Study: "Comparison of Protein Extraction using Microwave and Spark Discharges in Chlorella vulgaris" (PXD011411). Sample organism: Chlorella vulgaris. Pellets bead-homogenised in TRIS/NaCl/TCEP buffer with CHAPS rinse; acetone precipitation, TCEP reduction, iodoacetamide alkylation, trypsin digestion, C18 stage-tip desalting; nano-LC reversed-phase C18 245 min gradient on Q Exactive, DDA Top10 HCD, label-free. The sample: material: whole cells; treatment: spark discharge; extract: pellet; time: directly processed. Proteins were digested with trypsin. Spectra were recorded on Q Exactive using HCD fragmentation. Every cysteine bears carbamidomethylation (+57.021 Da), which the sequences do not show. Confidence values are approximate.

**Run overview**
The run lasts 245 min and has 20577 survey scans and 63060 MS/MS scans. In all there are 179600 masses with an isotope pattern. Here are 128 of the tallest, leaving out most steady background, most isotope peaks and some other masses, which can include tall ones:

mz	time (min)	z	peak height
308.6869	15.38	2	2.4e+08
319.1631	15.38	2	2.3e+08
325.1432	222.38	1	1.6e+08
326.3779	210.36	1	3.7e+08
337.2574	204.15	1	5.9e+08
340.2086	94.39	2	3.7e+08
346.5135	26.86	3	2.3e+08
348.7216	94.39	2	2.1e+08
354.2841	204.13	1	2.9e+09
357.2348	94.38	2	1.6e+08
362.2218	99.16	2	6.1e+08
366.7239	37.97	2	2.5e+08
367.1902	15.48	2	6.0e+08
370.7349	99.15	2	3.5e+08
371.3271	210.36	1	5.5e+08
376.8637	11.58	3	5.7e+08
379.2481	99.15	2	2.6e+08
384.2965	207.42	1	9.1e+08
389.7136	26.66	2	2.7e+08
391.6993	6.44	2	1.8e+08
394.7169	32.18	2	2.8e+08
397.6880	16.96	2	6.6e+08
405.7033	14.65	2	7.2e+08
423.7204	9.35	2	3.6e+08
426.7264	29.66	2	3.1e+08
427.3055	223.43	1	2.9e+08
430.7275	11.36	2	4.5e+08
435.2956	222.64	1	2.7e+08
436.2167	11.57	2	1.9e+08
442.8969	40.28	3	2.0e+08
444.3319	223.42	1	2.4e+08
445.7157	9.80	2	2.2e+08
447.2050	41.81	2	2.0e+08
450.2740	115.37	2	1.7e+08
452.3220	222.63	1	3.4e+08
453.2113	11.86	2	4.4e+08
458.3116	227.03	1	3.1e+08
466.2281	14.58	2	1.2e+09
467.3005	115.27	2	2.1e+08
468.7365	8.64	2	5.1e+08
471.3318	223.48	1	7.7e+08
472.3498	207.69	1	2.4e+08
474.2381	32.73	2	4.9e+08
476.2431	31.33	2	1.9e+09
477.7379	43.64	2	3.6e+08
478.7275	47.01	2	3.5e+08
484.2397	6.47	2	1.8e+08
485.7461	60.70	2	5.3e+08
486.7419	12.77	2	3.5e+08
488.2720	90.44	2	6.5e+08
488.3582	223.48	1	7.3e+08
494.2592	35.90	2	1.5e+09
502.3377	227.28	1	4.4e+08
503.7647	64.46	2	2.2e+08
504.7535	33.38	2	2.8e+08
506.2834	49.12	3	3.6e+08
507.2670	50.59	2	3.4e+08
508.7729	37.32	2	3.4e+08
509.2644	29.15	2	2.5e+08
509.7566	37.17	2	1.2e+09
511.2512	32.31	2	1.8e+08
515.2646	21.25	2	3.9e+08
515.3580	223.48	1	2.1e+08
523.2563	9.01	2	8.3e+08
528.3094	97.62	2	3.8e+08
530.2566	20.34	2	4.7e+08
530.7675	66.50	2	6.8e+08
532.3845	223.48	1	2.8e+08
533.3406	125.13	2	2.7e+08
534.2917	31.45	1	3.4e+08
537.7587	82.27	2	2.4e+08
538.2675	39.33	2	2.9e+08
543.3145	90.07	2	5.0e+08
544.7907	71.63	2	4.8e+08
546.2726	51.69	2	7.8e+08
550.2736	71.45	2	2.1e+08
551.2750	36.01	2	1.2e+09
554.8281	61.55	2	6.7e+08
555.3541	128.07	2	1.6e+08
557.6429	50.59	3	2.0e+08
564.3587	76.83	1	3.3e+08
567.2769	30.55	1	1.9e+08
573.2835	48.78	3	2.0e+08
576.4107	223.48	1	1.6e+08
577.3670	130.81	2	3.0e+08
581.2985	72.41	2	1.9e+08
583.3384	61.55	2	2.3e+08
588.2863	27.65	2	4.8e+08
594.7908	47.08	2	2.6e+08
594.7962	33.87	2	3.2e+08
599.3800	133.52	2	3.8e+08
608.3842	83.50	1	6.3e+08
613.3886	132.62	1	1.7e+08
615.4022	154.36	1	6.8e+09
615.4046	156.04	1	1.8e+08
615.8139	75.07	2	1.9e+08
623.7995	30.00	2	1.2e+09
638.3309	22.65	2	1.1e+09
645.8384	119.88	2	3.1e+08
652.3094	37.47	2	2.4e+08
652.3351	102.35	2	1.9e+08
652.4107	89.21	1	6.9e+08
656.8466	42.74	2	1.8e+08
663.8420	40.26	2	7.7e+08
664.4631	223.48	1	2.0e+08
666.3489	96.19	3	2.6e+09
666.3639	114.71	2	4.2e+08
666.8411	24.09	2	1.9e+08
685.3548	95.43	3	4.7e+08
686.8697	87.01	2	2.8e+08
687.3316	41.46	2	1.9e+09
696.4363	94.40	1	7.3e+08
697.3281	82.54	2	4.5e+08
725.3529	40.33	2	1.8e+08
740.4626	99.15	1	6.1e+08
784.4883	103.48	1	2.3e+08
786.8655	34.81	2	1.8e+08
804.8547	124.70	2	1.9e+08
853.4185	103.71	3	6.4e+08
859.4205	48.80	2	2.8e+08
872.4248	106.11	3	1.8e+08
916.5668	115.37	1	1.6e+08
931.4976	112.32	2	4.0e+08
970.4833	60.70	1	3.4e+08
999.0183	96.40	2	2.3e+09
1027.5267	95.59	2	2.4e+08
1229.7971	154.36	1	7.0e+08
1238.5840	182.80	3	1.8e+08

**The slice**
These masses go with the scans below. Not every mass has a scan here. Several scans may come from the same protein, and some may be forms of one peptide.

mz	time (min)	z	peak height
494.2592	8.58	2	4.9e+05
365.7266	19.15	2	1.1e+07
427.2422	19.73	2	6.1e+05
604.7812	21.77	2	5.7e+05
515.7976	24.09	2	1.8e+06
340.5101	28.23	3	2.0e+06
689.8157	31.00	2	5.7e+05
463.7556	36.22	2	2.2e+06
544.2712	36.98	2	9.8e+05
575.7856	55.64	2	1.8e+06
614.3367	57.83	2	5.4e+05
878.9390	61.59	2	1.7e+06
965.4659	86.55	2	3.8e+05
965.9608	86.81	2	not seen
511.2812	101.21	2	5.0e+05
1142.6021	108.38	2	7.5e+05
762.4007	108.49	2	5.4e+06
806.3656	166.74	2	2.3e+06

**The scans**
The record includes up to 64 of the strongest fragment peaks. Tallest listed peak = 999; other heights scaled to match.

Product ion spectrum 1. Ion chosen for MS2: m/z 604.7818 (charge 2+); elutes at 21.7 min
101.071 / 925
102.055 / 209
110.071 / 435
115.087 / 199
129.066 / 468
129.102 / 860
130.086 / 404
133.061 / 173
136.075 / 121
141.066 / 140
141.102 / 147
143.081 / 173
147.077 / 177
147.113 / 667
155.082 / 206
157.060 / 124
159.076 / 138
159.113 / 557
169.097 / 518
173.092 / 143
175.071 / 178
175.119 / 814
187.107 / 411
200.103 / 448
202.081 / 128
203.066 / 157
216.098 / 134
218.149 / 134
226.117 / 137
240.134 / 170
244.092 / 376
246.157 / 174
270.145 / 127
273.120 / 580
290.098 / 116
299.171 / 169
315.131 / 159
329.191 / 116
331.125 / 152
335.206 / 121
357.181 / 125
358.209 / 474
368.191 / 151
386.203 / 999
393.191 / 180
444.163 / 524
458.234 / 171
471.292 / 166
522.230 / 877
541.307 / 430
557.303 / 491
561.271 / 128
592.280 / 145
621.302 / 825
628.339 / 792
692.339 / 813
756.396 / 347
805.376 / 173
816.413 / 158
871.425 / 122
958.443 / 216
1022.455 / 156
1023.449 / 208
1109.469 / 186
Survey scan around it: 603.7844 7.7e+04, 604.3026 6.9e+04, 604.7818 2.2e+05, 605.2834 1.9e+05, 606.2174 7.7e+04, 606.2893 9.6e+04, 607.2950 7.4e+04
Proposed peptide: VSSDQAVEM[Oxidation]AR
Confidence in the match: almost certain, 99%
Close rivals: n/a
Protein: Multifunctional fusion protein (D9Q98_002537, A0A9D4TUU9)
Labelled peaks:
  175.119 y1
  246.157 y2
  393.191 y3
  522.230 y4
  621.302 y5
  692.339 y6
  1022.455 y9
  187.107 b2
  329.191 y3-CH4SO
  458.234 y4-CH4SO
  557.303 y5-CH4SO
  628.339 y6-CH4SO
  756.396 y7-CH4SO
  871.425 y8-CH4SO
  169.097 b2-H2O
  159.113 a2
  290.098 int. SSD
  299.171 int. QAV
  315.131 int. DQA
  331.125 int. SDQ
  101.071 imm. Q
  102.055 imm. E

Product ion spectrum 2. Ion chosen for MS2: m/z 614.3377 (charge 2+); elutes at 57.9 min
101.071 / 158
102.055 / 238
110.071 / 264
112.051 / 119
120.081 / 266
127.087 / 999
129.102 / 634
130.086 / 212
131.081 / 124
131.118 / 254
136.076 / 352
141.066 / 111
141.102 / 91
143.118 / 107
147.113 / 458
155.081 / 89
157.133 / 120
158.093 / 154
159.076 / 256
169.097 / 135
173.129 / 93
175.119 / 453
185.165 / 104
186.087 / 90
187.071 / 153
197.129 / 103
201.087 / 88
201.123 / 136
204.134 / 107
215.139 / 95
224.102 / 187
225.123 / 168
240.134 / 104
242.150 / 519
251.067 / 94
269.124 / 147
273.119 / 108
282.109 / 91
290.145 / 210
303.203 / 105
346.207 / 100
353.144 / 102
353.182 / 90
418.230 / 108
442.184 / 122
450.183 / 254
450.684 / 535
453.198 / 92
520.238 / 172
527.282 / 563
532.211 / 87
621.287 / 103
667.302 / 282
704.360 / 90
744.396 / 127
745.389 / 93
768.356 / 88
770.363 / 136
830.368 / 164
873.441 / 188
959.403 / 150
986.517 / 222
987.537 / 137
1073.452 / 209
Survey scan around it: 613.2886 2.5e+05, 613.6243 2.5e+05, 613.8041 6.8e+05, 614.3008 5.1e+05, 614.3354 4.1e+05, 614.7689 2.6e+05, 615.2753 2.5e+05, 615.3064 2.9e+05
Proposed peptide: LQLENAAAAAAGK
Confidence in the match: almost certain, 99%
Close rivals: n/a
Protein: Uncharacterized protein (D9Q98_010587, A0A9D4YXY3)
Labelled peaks:
  147.113 y1
  204.134 y2
  346.207 y4
  744.396 y9
  873.441 y10
  986.517 y11
  242.150 b2
  129.102 y1-H2O
  130.086 y1-NH3
  225.123 b2-NH3
  101.071 imm. Q
  102.055 imm. E

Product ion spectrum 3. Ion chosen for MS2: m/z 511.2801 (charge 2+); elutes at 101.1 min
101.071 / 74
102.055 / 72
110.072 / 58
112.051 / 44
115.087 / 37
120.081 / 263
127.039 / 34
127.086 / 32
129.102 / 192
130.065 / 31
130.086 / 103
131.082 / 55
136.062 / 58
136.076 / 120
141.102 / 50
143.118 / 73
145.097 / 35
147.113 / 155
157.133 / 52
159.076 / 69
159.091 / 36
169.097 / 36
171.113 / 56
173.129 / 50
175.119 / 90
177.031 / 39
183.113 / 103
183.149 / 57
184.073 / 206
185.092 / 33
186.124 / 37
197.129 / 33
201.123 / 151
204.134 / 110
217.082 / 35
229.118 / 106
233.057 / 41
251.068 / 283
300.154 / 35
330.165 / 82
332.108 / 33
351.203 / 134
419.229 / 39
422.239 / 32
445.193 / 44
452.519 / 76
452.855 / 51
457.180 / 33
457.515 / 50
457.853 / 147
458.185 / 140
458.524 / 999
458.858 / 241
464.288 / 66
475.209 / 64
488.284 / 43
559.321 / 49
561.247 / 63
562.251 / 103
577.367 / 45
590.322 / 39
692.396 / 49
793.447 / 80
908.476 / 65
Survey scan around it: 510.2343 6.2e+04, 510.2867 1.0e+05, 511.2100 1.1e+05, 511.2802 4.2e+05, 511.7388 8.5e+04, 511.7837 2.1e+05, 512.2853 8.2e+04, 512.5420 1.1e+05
Proposed peptide: LDTDILFGK
Confidence in the match: almost certain, 99%
Close rivals: n/a
Protein: Phosphoglycolate phosphatase (D9Q98_004712, A0A9D4TQC2)
Labelled peaks:
  147.113 y1
  204.134 y2
  351.203 y3
  464.288 y4
  577.367 y5
  692.396 y6
  793.447 y7
  908.476 y8
  229.118 b2
  330.165 b3
  445.193 b4
  129.102 y1-H2O
  130.086 y1-NH3
  186.124 y2-H2O
  201.123 a2
  332.108 int. DTD
  120.081 imm. F

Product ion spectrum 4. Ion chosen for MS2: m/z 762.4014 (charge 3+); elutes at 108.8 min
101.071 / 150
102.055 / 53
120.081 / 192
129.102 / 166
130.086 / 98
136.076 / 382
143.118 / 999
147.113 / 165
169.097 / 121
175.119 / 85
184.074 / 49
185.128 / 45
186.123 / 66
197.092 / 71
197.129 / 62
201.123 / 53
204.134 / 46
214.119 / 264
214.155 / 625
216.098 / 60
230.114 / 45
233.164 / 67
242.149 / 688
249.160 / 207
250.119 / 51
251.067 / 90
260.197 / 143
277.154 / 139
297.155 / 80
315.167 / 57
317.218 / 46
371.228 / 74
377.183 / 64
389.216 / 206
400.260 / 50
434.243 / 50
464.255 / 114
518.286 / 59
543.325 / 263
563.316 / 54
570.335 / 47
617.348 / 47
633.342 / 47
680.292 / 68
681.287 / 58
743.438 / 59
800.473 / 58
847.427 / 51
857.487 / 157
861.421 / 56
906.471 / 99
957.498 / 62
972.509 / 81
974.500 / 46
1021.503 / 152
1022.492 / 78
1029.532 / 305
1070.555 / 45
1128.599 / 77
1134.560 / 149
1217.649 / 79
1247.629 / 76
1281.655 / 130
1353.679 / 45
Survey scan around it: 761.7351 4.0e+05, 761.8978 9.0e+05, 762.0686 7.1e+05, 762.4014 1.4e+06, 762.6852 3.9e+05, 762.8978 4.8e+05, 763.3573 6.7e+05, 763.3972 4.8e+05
Proposed peptide: VSQIAALAGDTQVGDGGSLPSLAR as its M+2 isotope
Confidence in the match: more likely than not, 75%
Close rivals: VSQIAALAGDTQ[Deamidated]VGDGGSLPSLAR as its M+1 isotope (less likely, 10%)
The 1 Da shift has two readings: isotope or deamidation.
Protein: Uncharacterized protein (D9Q98_001183, A0A9D4U045)
Labelled peaks, taking the likeliest candidate:
  175.119 y1
  543.325 y5
  743.438 y7
  857.487 y9
  972.509 y10
  1029.532 y11
  1128.599 y12
  315.167 b3
  169.097 b2-H2O
  297.155 b3-H2O
  101.071 imm. Q

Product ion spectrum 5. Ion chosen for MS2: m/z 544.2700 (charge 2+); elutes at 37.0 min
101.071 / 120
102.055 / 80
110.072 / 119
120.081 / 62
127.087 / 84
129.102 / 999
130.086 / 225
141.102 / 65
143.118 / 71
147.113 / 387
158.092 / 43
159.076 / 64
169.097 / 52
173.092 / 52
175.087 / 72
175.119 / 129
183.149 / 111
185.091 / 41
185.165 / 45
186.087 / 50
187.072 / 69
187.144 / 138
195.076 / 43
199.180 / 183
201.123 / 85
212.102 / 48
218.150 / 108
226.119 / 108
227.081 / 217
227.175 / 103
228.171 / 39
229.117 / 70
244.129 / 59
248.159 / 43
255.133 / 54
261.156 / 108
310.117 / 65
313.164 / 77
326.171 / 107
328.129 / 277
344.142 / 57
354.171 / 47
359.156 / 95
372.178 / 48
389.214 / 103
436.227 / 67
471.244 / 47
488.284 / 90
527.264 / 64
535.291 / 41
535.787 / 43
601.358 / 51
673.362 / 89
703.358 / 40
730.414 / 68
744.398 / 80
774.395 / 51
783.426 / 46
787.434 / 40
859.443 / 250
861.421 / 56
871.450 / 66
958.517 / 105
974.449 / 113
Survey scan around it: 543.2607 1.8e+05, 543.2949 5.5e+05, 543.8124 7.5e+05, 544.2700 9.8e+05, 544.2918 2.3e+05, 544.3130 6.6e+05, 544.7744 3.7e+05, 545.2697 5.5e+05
Proposed peptide: IDDAGAVEAAR
Confidence in the match: more likely than not, 65%
Close rivals: n/a
Protein: Uncharacterized protein (D9Q98_010149, A0A9D4TMS3), if the peptide is right
Labelled peaks:
  175.119 y1
  673.362 y7
  744.398 y8
  974.449 y10
  229.117 b2
  344.142 b3
  158.092 y1-NH3
  201.123 a2
  102.055 imm. E

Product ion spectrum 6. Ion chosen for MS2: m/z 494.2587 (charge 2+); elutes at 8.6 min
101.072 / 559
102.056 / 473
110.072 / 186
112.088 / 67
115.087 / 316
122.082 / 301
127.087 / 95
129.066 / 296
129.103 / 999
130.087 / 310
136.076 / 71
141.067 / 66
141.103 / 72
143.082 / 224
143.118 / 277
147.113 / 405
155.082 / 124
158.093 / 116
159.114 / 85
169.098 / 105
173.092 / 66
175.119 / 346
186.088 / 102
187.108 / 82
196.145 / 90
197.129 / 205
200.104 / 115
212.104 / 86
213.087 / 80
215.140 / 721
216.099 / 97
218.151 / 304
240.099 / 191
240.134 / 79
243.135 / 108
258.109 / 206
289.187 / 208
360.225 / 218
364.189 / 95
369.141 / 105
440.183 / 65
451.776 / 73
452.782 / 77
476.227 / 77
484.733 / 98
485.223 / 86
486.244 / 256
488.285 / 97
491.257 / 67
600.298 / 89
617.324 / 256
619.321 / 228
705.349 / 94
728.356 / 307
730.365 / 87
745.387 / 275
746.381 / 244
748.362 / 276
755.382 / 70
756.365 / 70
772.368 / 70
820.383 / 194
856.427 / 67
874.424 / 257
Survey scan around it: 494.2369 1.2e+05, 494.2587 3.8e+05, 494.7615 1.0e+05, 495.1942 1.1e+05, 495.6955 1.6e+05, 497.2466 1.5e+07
Proposed peptide: LEQEQAAAK
Confidence in the match: almost certain, 99%
Close rivals: n/a
Protein: Uncharacterized protein (D9Q98_010587, A0A9D4YXY3)
Labelled peaks:
  147.113 y1
  218.151 y2
  289.187 y3
  360.225 y4
  488.285 y5
  617.324 y6
  745.387 y7
  874.424 y8
  243.135 b2
  129.103 y1-H2O
  130.087 y1-NH3
  600.298 y6-NH3
  728.356 y7-NH3
  364.189 y7-H2O^2
  856.427 y8-H2O
  215.140 a2
  101.072 imm. Q
  102.056 imm. E

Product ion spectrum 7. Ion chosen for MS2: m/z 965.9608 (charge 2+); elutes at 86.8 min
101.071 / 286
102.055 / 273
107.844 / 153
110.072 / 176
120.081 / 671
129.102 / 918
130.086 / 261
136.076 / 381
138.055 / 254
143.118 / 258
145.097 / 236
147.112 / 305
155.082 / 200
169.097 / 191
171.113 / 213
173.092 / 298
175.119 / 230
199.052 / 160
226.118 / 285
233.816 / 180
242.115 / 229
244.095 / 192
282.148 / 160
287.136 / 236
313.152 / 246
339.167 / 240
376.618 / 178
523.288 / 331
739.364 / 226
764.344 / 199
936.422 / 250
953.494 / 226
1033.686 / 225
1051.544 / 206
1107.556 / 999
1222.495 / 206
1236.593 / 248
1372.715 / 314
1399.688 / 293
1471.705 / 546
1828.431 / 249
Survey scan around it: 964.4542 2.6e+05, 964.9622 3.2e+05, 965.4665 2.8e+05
Proposed peptide: TASAQ[Deamidated]AYEGPTLSEAFGTK as its M+1 isotope
Confidence in the match: more likely than not, 75%
Close rivals: TASAQAYEGPTLSEAFGTK as its M+2 isotope (less likely, 15%)
The 1 Da shift has two readings: isotope or deamidation.
Protein: Uncharacterized protein (D9Q98_010587, A0A9D4YXY3)
Labelled peaks, taking the likeliest candidate:
  147.112 y1
  523.288 y5
  739.364 y7
  953.494 y9
  1107.556 y11
  1236.593 y12
  1399.688 y13
  173.092 b2
  129.102 y1-H2O
  130.086 y1-NH3
  155.082 b2-H2O
  242.115 b3-H2O
  313.152 b4-H2O
  145.097 a2
  102.055 imm. E
  120.081 imm. F
  136.076 imm. Y

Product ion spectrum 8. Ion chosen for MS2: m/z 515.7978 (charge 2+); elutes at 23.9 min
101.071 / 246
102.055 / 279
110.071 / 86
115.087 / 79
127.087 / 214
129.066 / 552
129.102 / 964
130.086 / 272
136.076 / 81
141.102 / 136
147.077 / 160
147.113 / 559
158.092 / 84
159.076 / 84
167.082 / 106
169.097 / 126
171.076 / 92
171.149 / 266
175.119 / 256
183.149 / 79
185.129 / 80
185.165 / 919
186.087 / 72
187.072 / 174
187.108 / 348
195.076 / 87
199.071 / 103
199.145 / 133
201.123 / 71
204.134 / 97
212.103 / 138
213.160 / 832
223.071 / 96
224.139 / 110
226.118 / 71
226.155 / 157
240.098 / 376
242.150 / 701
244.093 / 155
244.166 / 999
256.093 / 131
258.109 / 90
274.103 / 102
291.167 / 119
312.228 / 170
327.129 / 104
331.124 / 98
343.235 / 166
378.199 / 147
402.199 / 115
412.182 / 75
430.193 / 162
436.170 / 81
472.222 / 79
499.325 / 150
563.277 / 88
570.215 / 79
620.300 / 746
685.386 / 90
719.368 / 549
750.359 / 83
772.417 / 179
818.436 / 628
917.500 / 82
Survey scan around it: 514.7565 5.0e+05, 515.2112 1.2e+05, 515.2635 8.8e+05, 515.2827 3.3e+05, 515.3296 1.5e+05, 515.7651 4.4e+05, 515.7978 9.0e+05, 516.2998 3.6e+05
Proposed peptide: IVVVGGQSSGK
Confidence in the match: almost certain, 99%
Close rivals: n/a
Protein: Uncharacterized protein (D9Q98_001183, A0A9D4U045)
Labelled peaks:
  147.113 y1
  204.134 y2
  291.167 y3
  378.199 y4
  563.277 y6
  620.300 y7
  719.368 y8
  818.436 y9
  917.500 y10
  213.160 b2
  312.228 b3
  129.102 y1-H2O
  130.086 y1-NH3
  187.108 y2-NH3
  185.165 a2
  101.071 imm. Q

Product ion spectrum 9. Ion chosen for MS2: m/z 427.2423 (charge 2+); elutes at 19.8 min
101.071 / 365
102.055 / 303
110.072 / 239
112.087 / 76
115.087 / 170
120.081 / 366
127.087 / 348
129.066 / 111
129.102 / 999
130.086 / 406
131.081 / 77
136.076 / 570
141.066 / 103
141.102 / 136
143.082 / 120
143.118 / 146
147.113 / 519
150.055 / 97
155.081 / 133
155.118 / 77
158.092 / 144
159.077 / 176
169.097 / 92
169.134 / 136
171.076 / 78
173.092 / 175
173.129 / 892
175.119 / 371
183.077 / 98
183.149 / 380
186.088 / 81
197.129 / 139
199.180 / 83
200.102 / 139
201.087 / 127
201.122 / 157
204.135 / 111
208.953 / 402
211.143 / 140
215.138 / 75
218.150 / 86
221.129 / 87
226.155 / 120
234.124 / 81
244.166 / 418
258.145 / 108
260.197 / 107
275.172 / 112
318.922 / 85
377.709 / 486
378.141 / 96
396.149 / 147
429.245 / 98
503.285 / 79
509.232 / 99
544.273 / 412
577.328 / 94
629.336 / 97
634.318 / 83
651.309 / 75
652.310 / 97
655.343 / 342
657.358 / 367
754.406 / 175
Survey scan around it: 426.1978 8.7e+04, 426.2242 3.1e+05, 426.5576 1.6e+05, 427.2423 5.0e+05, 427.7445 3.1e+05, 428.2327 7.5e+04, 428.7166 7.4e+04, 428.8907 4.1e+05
Proposed peptide: VPIDGQPK
Confidence in the match: highly likely, 95%
Close rivals: n/a
Protein: Uncharacterized protein (D9Q98_001183, A0A9D4U045)
Labelled peaks:
  147.113 y1
  244.166 y2
  429.245 y4
  544.273 y5
  657.358 y6
  754.406 y7
  377.709 y7^2
  197.129 b2
  129.102 y1-H2O
  130.086 y1-NH3
  226.155 y2-H2O
  169.134 a2
  101.071 imm. Q

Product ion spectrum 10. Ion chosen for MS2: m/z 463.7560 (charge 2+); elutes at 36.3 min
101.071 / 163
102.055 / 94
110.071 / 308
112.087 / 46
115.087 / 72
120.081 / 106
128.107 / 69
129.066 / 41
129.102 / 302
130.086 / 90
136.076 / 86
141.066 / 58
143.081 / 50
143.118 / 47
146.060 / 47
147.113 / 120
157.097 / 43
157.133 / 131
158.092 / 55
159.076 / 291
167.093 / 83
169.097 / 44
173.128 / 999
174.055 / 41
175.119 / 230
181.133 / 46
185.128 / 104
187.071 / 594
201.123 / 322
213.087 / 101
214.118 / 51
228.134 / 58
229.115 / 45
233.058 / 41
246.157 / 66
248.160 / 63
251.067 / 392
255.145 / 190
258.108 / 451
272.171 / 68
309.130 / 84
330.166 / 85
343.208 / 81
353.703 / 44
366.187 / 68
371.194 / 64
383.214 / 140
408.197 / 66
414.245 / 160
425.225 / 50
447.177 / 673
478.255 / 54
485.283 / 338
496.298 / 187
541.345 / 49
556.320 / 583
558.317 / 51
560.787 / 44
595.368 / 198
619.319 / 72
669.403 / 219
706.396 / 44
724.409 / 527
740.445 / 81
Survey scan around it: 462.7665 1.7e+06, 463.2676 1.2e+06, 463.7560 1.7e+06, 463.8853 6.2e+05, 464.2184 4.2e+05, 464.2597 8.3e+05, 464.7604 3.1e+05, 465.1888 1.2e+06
Proposed peptide: DAALAAAAPR
Confidence in the match: almost certain, 99%
Close rivals: n/a
Protein: Uncharacterized protein (D9Q98_010587, A0A9D4YXY3)
Labelled peaks:
  175.119 y1
  272.171 y2
  343.208 y3
  414.245 y4
  485.283 y5
  556.320 y6
  669.403 y7
  740.445 y8
  187.071 b2
  258.108 b3
  371.194 b4
  158.092 y1-NH3
  255.145 y2-NH3
  159.076 a2
  214.118 int. AAA
  112.087 imm. R-NH3
Likely interfering peptide: TVEVIHAR [z=2] - b2 201.123, y2 246.157, b3 330.166, y3 383.214, y4 496.298, y5 595.368, y6 724.409

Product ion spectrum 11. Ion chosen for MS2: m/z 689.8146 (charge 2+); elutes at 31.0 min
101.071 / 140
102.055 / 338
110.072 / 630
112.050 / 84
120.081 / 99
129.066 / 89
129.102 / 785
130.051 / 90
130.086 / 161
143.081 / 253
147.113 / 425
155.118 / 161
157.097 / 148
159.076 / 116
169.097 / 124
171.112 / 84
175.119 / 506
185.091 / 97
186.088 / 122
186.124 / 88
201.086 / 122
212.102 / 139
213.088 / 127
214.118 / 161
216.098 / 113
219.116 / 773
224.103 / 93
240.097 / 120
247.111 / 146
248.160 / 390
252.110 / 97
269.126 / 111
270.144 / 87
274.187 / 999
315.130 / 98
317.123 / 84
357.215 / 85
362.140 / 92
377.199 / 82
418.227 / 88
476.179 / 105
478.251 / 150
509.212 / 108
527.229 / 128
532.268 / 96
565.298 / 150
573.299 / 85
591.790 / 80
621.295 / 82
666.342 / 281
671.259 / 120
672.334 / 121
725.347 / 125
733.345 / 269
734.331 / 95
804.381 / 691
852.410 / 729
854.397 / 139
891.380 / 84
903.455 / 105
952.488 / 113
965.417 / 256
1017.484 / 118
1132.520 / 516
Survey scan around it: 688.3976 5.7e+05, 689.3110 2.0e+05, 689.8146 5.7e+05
Proposed peptide: M[Oxidation]VDNVANSEEVR
Confidence in the match: almost certain, 99%
Close rivals: n/a
Protein: Uncharacterized protein (D9Q98_001183, A0A9D4U045)
Labelled peaks:
  175.119 y1
  274.187 y2
  532.268 y4
  733.345 y6
  804.381 y7
  903.455 y8
  1017.484 y9
  1132.520 y10
  247.111 b2
  362.140 b3
  476.179 b4
  219.116 a2
  102.055 imm. E

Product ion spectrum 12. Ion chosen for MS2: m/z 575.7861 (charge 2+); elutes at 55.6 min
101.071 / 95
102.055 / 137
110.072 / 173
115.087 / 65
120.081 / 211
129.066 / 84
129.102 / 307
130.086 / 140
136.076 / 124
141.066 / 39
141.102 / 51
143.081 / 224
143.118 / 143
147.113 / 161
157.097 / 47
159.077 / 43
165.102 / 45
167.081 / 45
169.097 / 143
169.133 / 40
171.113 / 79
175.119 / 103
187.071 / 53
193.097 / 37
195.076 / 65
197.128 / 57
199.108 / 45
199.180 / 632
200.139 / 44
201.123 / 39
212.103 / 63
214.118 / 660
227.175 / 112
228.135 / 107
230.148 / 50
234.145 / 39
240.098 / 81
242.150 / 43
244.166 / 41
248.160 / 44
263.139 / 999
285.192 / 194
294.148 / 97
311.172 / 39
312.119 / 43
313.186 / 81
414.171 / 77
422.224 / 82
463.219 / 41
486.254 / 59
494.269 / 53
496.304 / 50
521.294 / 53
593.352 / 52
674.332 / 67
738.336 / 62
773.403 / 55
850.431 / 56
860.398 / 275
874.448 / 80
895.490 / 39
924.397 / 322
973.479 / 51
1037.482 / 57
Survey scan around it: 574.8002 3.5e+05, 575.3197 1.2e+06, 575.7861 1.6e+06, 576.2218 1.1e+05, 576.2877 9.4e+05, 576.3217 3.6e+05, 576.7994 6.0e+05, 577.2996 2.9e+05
Proposed peptide: LLGEDESLM[Oxidation]K
Confidence in the match: almost certain, 99%
Close rivals: n/a
Protein: Uncharacterized protein (D9Q98_001183, A0A9D4U045)
Labelled peaks:
  147.113 y1
  294.148 y2
  494.269 y4
  738.336 y6
  924.397 y8
  1037.482 y9
  227.175 b2
  129.102 y1-H2O
  130.086 y1-NH3
  230.148 y2-CH4SO
  674.332 y6-CH4SO
  860.398 y8-CH4SO
  973.479 y9-CH4SO
  199.180 a2
  102.055 imm. E

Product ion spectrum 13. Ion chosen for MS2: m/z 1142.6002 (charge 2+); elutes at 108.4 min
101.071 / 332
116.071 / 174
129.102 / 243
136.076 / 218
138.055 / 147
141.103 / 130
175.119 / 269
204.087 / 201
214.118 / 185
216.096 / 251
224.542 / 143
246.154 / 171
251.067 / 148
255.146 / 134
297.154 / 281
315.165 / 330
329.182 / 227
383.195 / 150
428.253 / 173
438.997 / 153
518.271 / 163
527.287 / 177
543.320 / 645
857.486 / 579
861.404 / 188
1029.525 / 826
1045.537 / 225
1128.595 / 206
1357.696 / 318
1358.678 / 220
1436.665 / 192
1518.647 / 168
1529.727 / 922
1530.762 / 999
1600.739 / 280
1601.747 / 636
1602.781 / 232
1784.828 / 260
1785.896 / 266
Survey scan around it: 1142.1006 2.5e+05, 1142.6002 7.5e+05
Proposed peptide: VSQIAALAGDTQVGDGGSLPSLAR as its M+1 isotope
Confidence in the match: highly likely, 85%
Close rivals: n/a
Protein: Uncharacterized protein (D9Q98_001183, A0A9D4U045)
Labelled peaks:
  175.119 y1
  246.154 y2
  543.320 y5
  857.486 y9
  1029.525 y11
  1128.595 y12
  1357.696 y14
  1529.727 y16
  315.165 b3
  428.253 b4
  297.154 b3-H2O
  216.096 int. SQ
  329.182 int. SQI
  101.071 imm. Q

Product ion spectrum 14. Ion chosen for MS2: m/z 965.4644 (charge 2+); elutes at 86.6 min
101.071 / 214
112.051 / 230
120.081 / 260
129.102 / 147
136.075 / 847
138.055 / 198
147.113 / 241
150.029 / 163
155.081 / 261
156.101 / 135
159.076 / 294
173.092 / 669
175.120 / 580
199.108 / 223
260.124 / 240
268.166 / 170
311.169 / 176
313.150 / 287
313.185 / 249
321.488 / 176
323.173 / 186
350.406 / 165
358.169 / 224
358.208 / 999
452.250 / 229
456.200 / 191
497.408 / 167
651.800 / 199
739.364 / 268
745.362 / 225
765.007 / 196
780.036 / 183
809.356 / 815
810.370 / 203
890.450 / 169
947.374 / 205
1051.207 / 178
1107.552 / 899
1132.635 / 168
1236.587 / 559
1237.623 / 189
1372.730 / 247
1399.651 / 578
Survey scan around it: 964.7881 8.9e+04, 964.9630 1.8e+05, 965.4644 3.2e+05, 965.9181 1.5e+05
Proposed peptide: TASAQAYEGPTLSEAFGTK as its M+1 isotope
Confidence in the match: highly likely, 90%
Close rivals: n/a
Protein: Uncharacterized protein (D9Q98_010587, A0A9D4YXY3)
Labelled peaks:
  147.113 y1
  452.250 y4
  739.364 y7
  1107.552 y11
  1236.587 y12
  1399.651 y13
  173.092 b2
  260.124 b3
  129.102 y1-H2O
  155.081 b2-H2O
  313.150 b4-H2O
  159.076 int. AS
  199.108 int. PT
  358.169 int. ASAQ
  101.071 imm. Q
  120.081 imm. F
  136.075 imm. Y

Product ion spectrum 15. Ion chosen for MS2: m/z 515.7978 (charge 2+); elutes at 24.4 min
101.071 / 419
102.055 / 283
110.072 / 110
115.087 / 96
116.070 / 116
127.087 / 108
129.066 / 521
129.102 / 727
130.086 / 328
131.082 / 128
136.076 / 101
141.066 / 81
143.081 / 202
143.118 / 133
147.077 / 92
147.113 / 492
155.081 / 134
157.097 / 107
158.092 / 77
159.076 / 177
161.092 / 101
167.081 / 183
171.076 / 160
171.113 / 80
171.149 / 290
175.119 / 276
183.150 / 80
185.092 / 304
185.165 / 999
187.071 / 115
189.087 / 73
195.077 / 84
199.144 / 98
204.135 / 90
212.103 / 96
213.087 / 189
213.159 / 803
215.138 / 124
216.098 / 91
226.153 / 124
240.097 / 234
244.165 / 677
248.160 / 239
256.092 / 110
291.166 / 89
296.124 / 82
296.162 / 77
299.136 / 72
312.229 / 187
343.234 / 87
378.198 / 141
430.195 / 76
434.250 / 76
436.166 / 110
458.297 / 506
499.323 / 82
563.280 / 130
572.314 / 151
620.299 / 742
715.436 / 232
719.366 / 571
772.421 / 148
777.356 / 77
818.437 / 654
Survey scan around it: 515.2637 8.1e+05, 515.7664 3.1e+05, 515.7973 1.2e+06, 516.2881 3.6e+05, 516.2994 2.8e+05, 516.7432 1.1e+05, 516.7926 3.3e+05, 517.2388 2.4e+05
The same precursor as scan 8. Shared peaks include scan 8's y1, y2, y3, y4, y6, y7, y8 and y9.
Proposed peptide: IVVVGGQSSGK
Confidence in the match: almost certain, 99%
Close rivals: n/a
Protein: Uncharacterized protein (D9Q98_001183, A0A9D4U045)
Labelled peaks:
  147.113 y1
  204.135 y2
  291.166 y3
  378.198 y4
  563.280 y6
  620.299 y7
  719.366 y8
  818.437 y9
  213.159 b2
  312.229 b3
  129.102 y1-H2O
  130.086 y1-NH3
  185.165 a2
  101.071 imm. Q

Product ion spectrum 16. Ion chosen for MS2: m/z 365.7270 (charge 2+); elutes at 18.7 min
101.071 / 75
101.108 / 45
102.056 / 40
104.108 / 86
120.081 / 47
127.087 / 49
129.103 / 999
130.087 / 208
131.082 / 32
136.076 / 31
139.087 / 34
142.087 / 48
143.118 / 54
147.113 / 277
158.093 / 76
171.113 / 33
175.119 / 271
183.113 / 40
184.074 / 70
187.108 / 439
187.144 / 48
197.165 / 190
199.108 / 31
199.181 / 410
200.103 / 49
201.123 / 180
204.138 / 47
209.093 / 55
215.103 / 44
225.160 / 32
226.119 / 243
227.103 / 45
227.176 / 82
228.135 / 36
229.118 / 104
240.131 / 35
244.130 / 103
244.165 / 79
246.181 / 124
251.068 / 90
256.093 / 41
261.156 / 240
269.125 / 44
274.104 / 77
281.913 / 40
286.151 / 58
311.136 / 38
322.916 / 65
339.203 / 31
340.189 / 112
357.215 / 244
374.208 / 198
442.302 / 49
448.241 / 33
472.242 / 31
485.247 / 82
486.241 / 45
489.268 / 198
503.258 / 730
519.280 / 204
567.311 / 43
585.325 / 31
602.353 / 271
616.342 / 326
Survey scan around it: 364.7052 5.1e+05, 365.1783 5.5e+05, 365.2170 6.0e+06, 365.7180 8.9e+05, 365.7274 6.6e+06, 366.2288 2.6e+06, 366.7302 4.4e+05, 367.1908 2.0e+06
Proposed peptide: KLIDGGK
Confidence in the match: highly likely, 90%
Close rivals: KLDIGGK (less likely, 5%)
The peaks leave doubt about the order of one residue pair.
Protein: Uncharacterized protein (D9Q98_001183, A0A9D4U045)
Labelled peaks, taking the likeliest candidate:
  147.113 y1
  204.138 y2
  261.156 y3
  489.268 y5
  602.353 y6
  129.103 y1-H2O
  130.087 y1-NH3
  187.108 y2-NH3
  244.130 y3-NH3
  472.242 y5-NH3
  585.325 y6-NH3
  225.160 b2-NH3
  567.311 b6-NH3
  101.108 a1
  357.215 precursor-NH3^2

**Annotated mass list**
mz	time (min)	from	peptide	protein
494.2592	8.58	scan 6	LEQEQAAAK	Uncharacterized protein (A0A9D4YXY3)
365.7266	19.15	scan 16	KLIDGGK	Uncharacterized protein (A0A9D4U045)
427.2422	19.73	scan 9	VPIDGQPK	Uncharacterized protein (A0A9D4U045)
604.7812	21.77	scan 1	VSSDQAVEM[Oxidation]AR	Multifunctional fusion protein (A0A9D4TUU9)
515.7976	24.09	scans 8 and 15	IVVVGGQSSGK	Uncharacterized protein (A0A9D4U045)
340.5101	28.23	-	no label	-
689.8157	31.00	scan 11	M[Oxidation]VDNVANSEEVR	Uncharacterized protein (A0A9D4U045)
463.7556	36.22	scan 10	DAALAAAAPR	Uncharacterized protein (A0A9D4YXY3)
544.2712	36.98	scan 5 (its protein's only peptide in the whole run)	IDDAGAVEAAR (uncertain)	Uncharacterized protein (A0A9D4TMS3), if the peptide is right (rests on one peptide)
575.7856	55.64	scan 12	LLGEDESLM[Oxidation]K	Uncharacterized protein (A0A9D4U045)
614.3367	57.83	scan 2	LQLENAAAAAAGK	Uncharacterized protein (A0A9D4YXY3)
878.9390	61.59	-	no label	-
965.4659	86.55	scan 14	TASAQAYEGPTLSEAFGTK as its M+1 isotope	Uncharacterized protein (A0A9D4YXY3)
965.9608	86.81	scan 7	TASAQ[Deamidated]AYEGPTLSEAFGTK as its M+1 isotope (uncertain)	Uncharacterized protein (A0A9D4YXY3)
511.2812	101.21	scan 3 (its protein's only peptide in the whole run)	LDTDILFGK	Phosphoglycolate phosphatase (A0A9D4TQC2) (rests on one peptide)
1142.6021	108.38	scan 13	VSQIAALAGDTQVGDGGSLPSLAR as its M+1 isotope	Uncharacterized protein (A0A9D4U045)
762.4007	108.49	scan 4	VSQIAALAGDTQVGDGGSLPSLAR as its M+2 isotope (uncertain)	Uncharacterized protein (A0A9D4U045)
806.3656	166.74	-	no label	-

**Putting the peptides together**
- Scans 2, 6, 7, 10 and 14: 4 peptides of Uncharacterized protein (D9Q98_010587, A0A9D4YXY3). These scans cover residues 487-496, 586-604, 609-617 and 635-647 of its 702 residues.
- Scans 4, 8, 9, 11, 12, 13, 15 and 16: 6 peptides of Uncharacterized protein (D9Q98_001183, A0A9D4U045). These scans cover residues 11-34, 39-49, 153-160, 351-357, 439-450 and 589-598 of its 622 residues.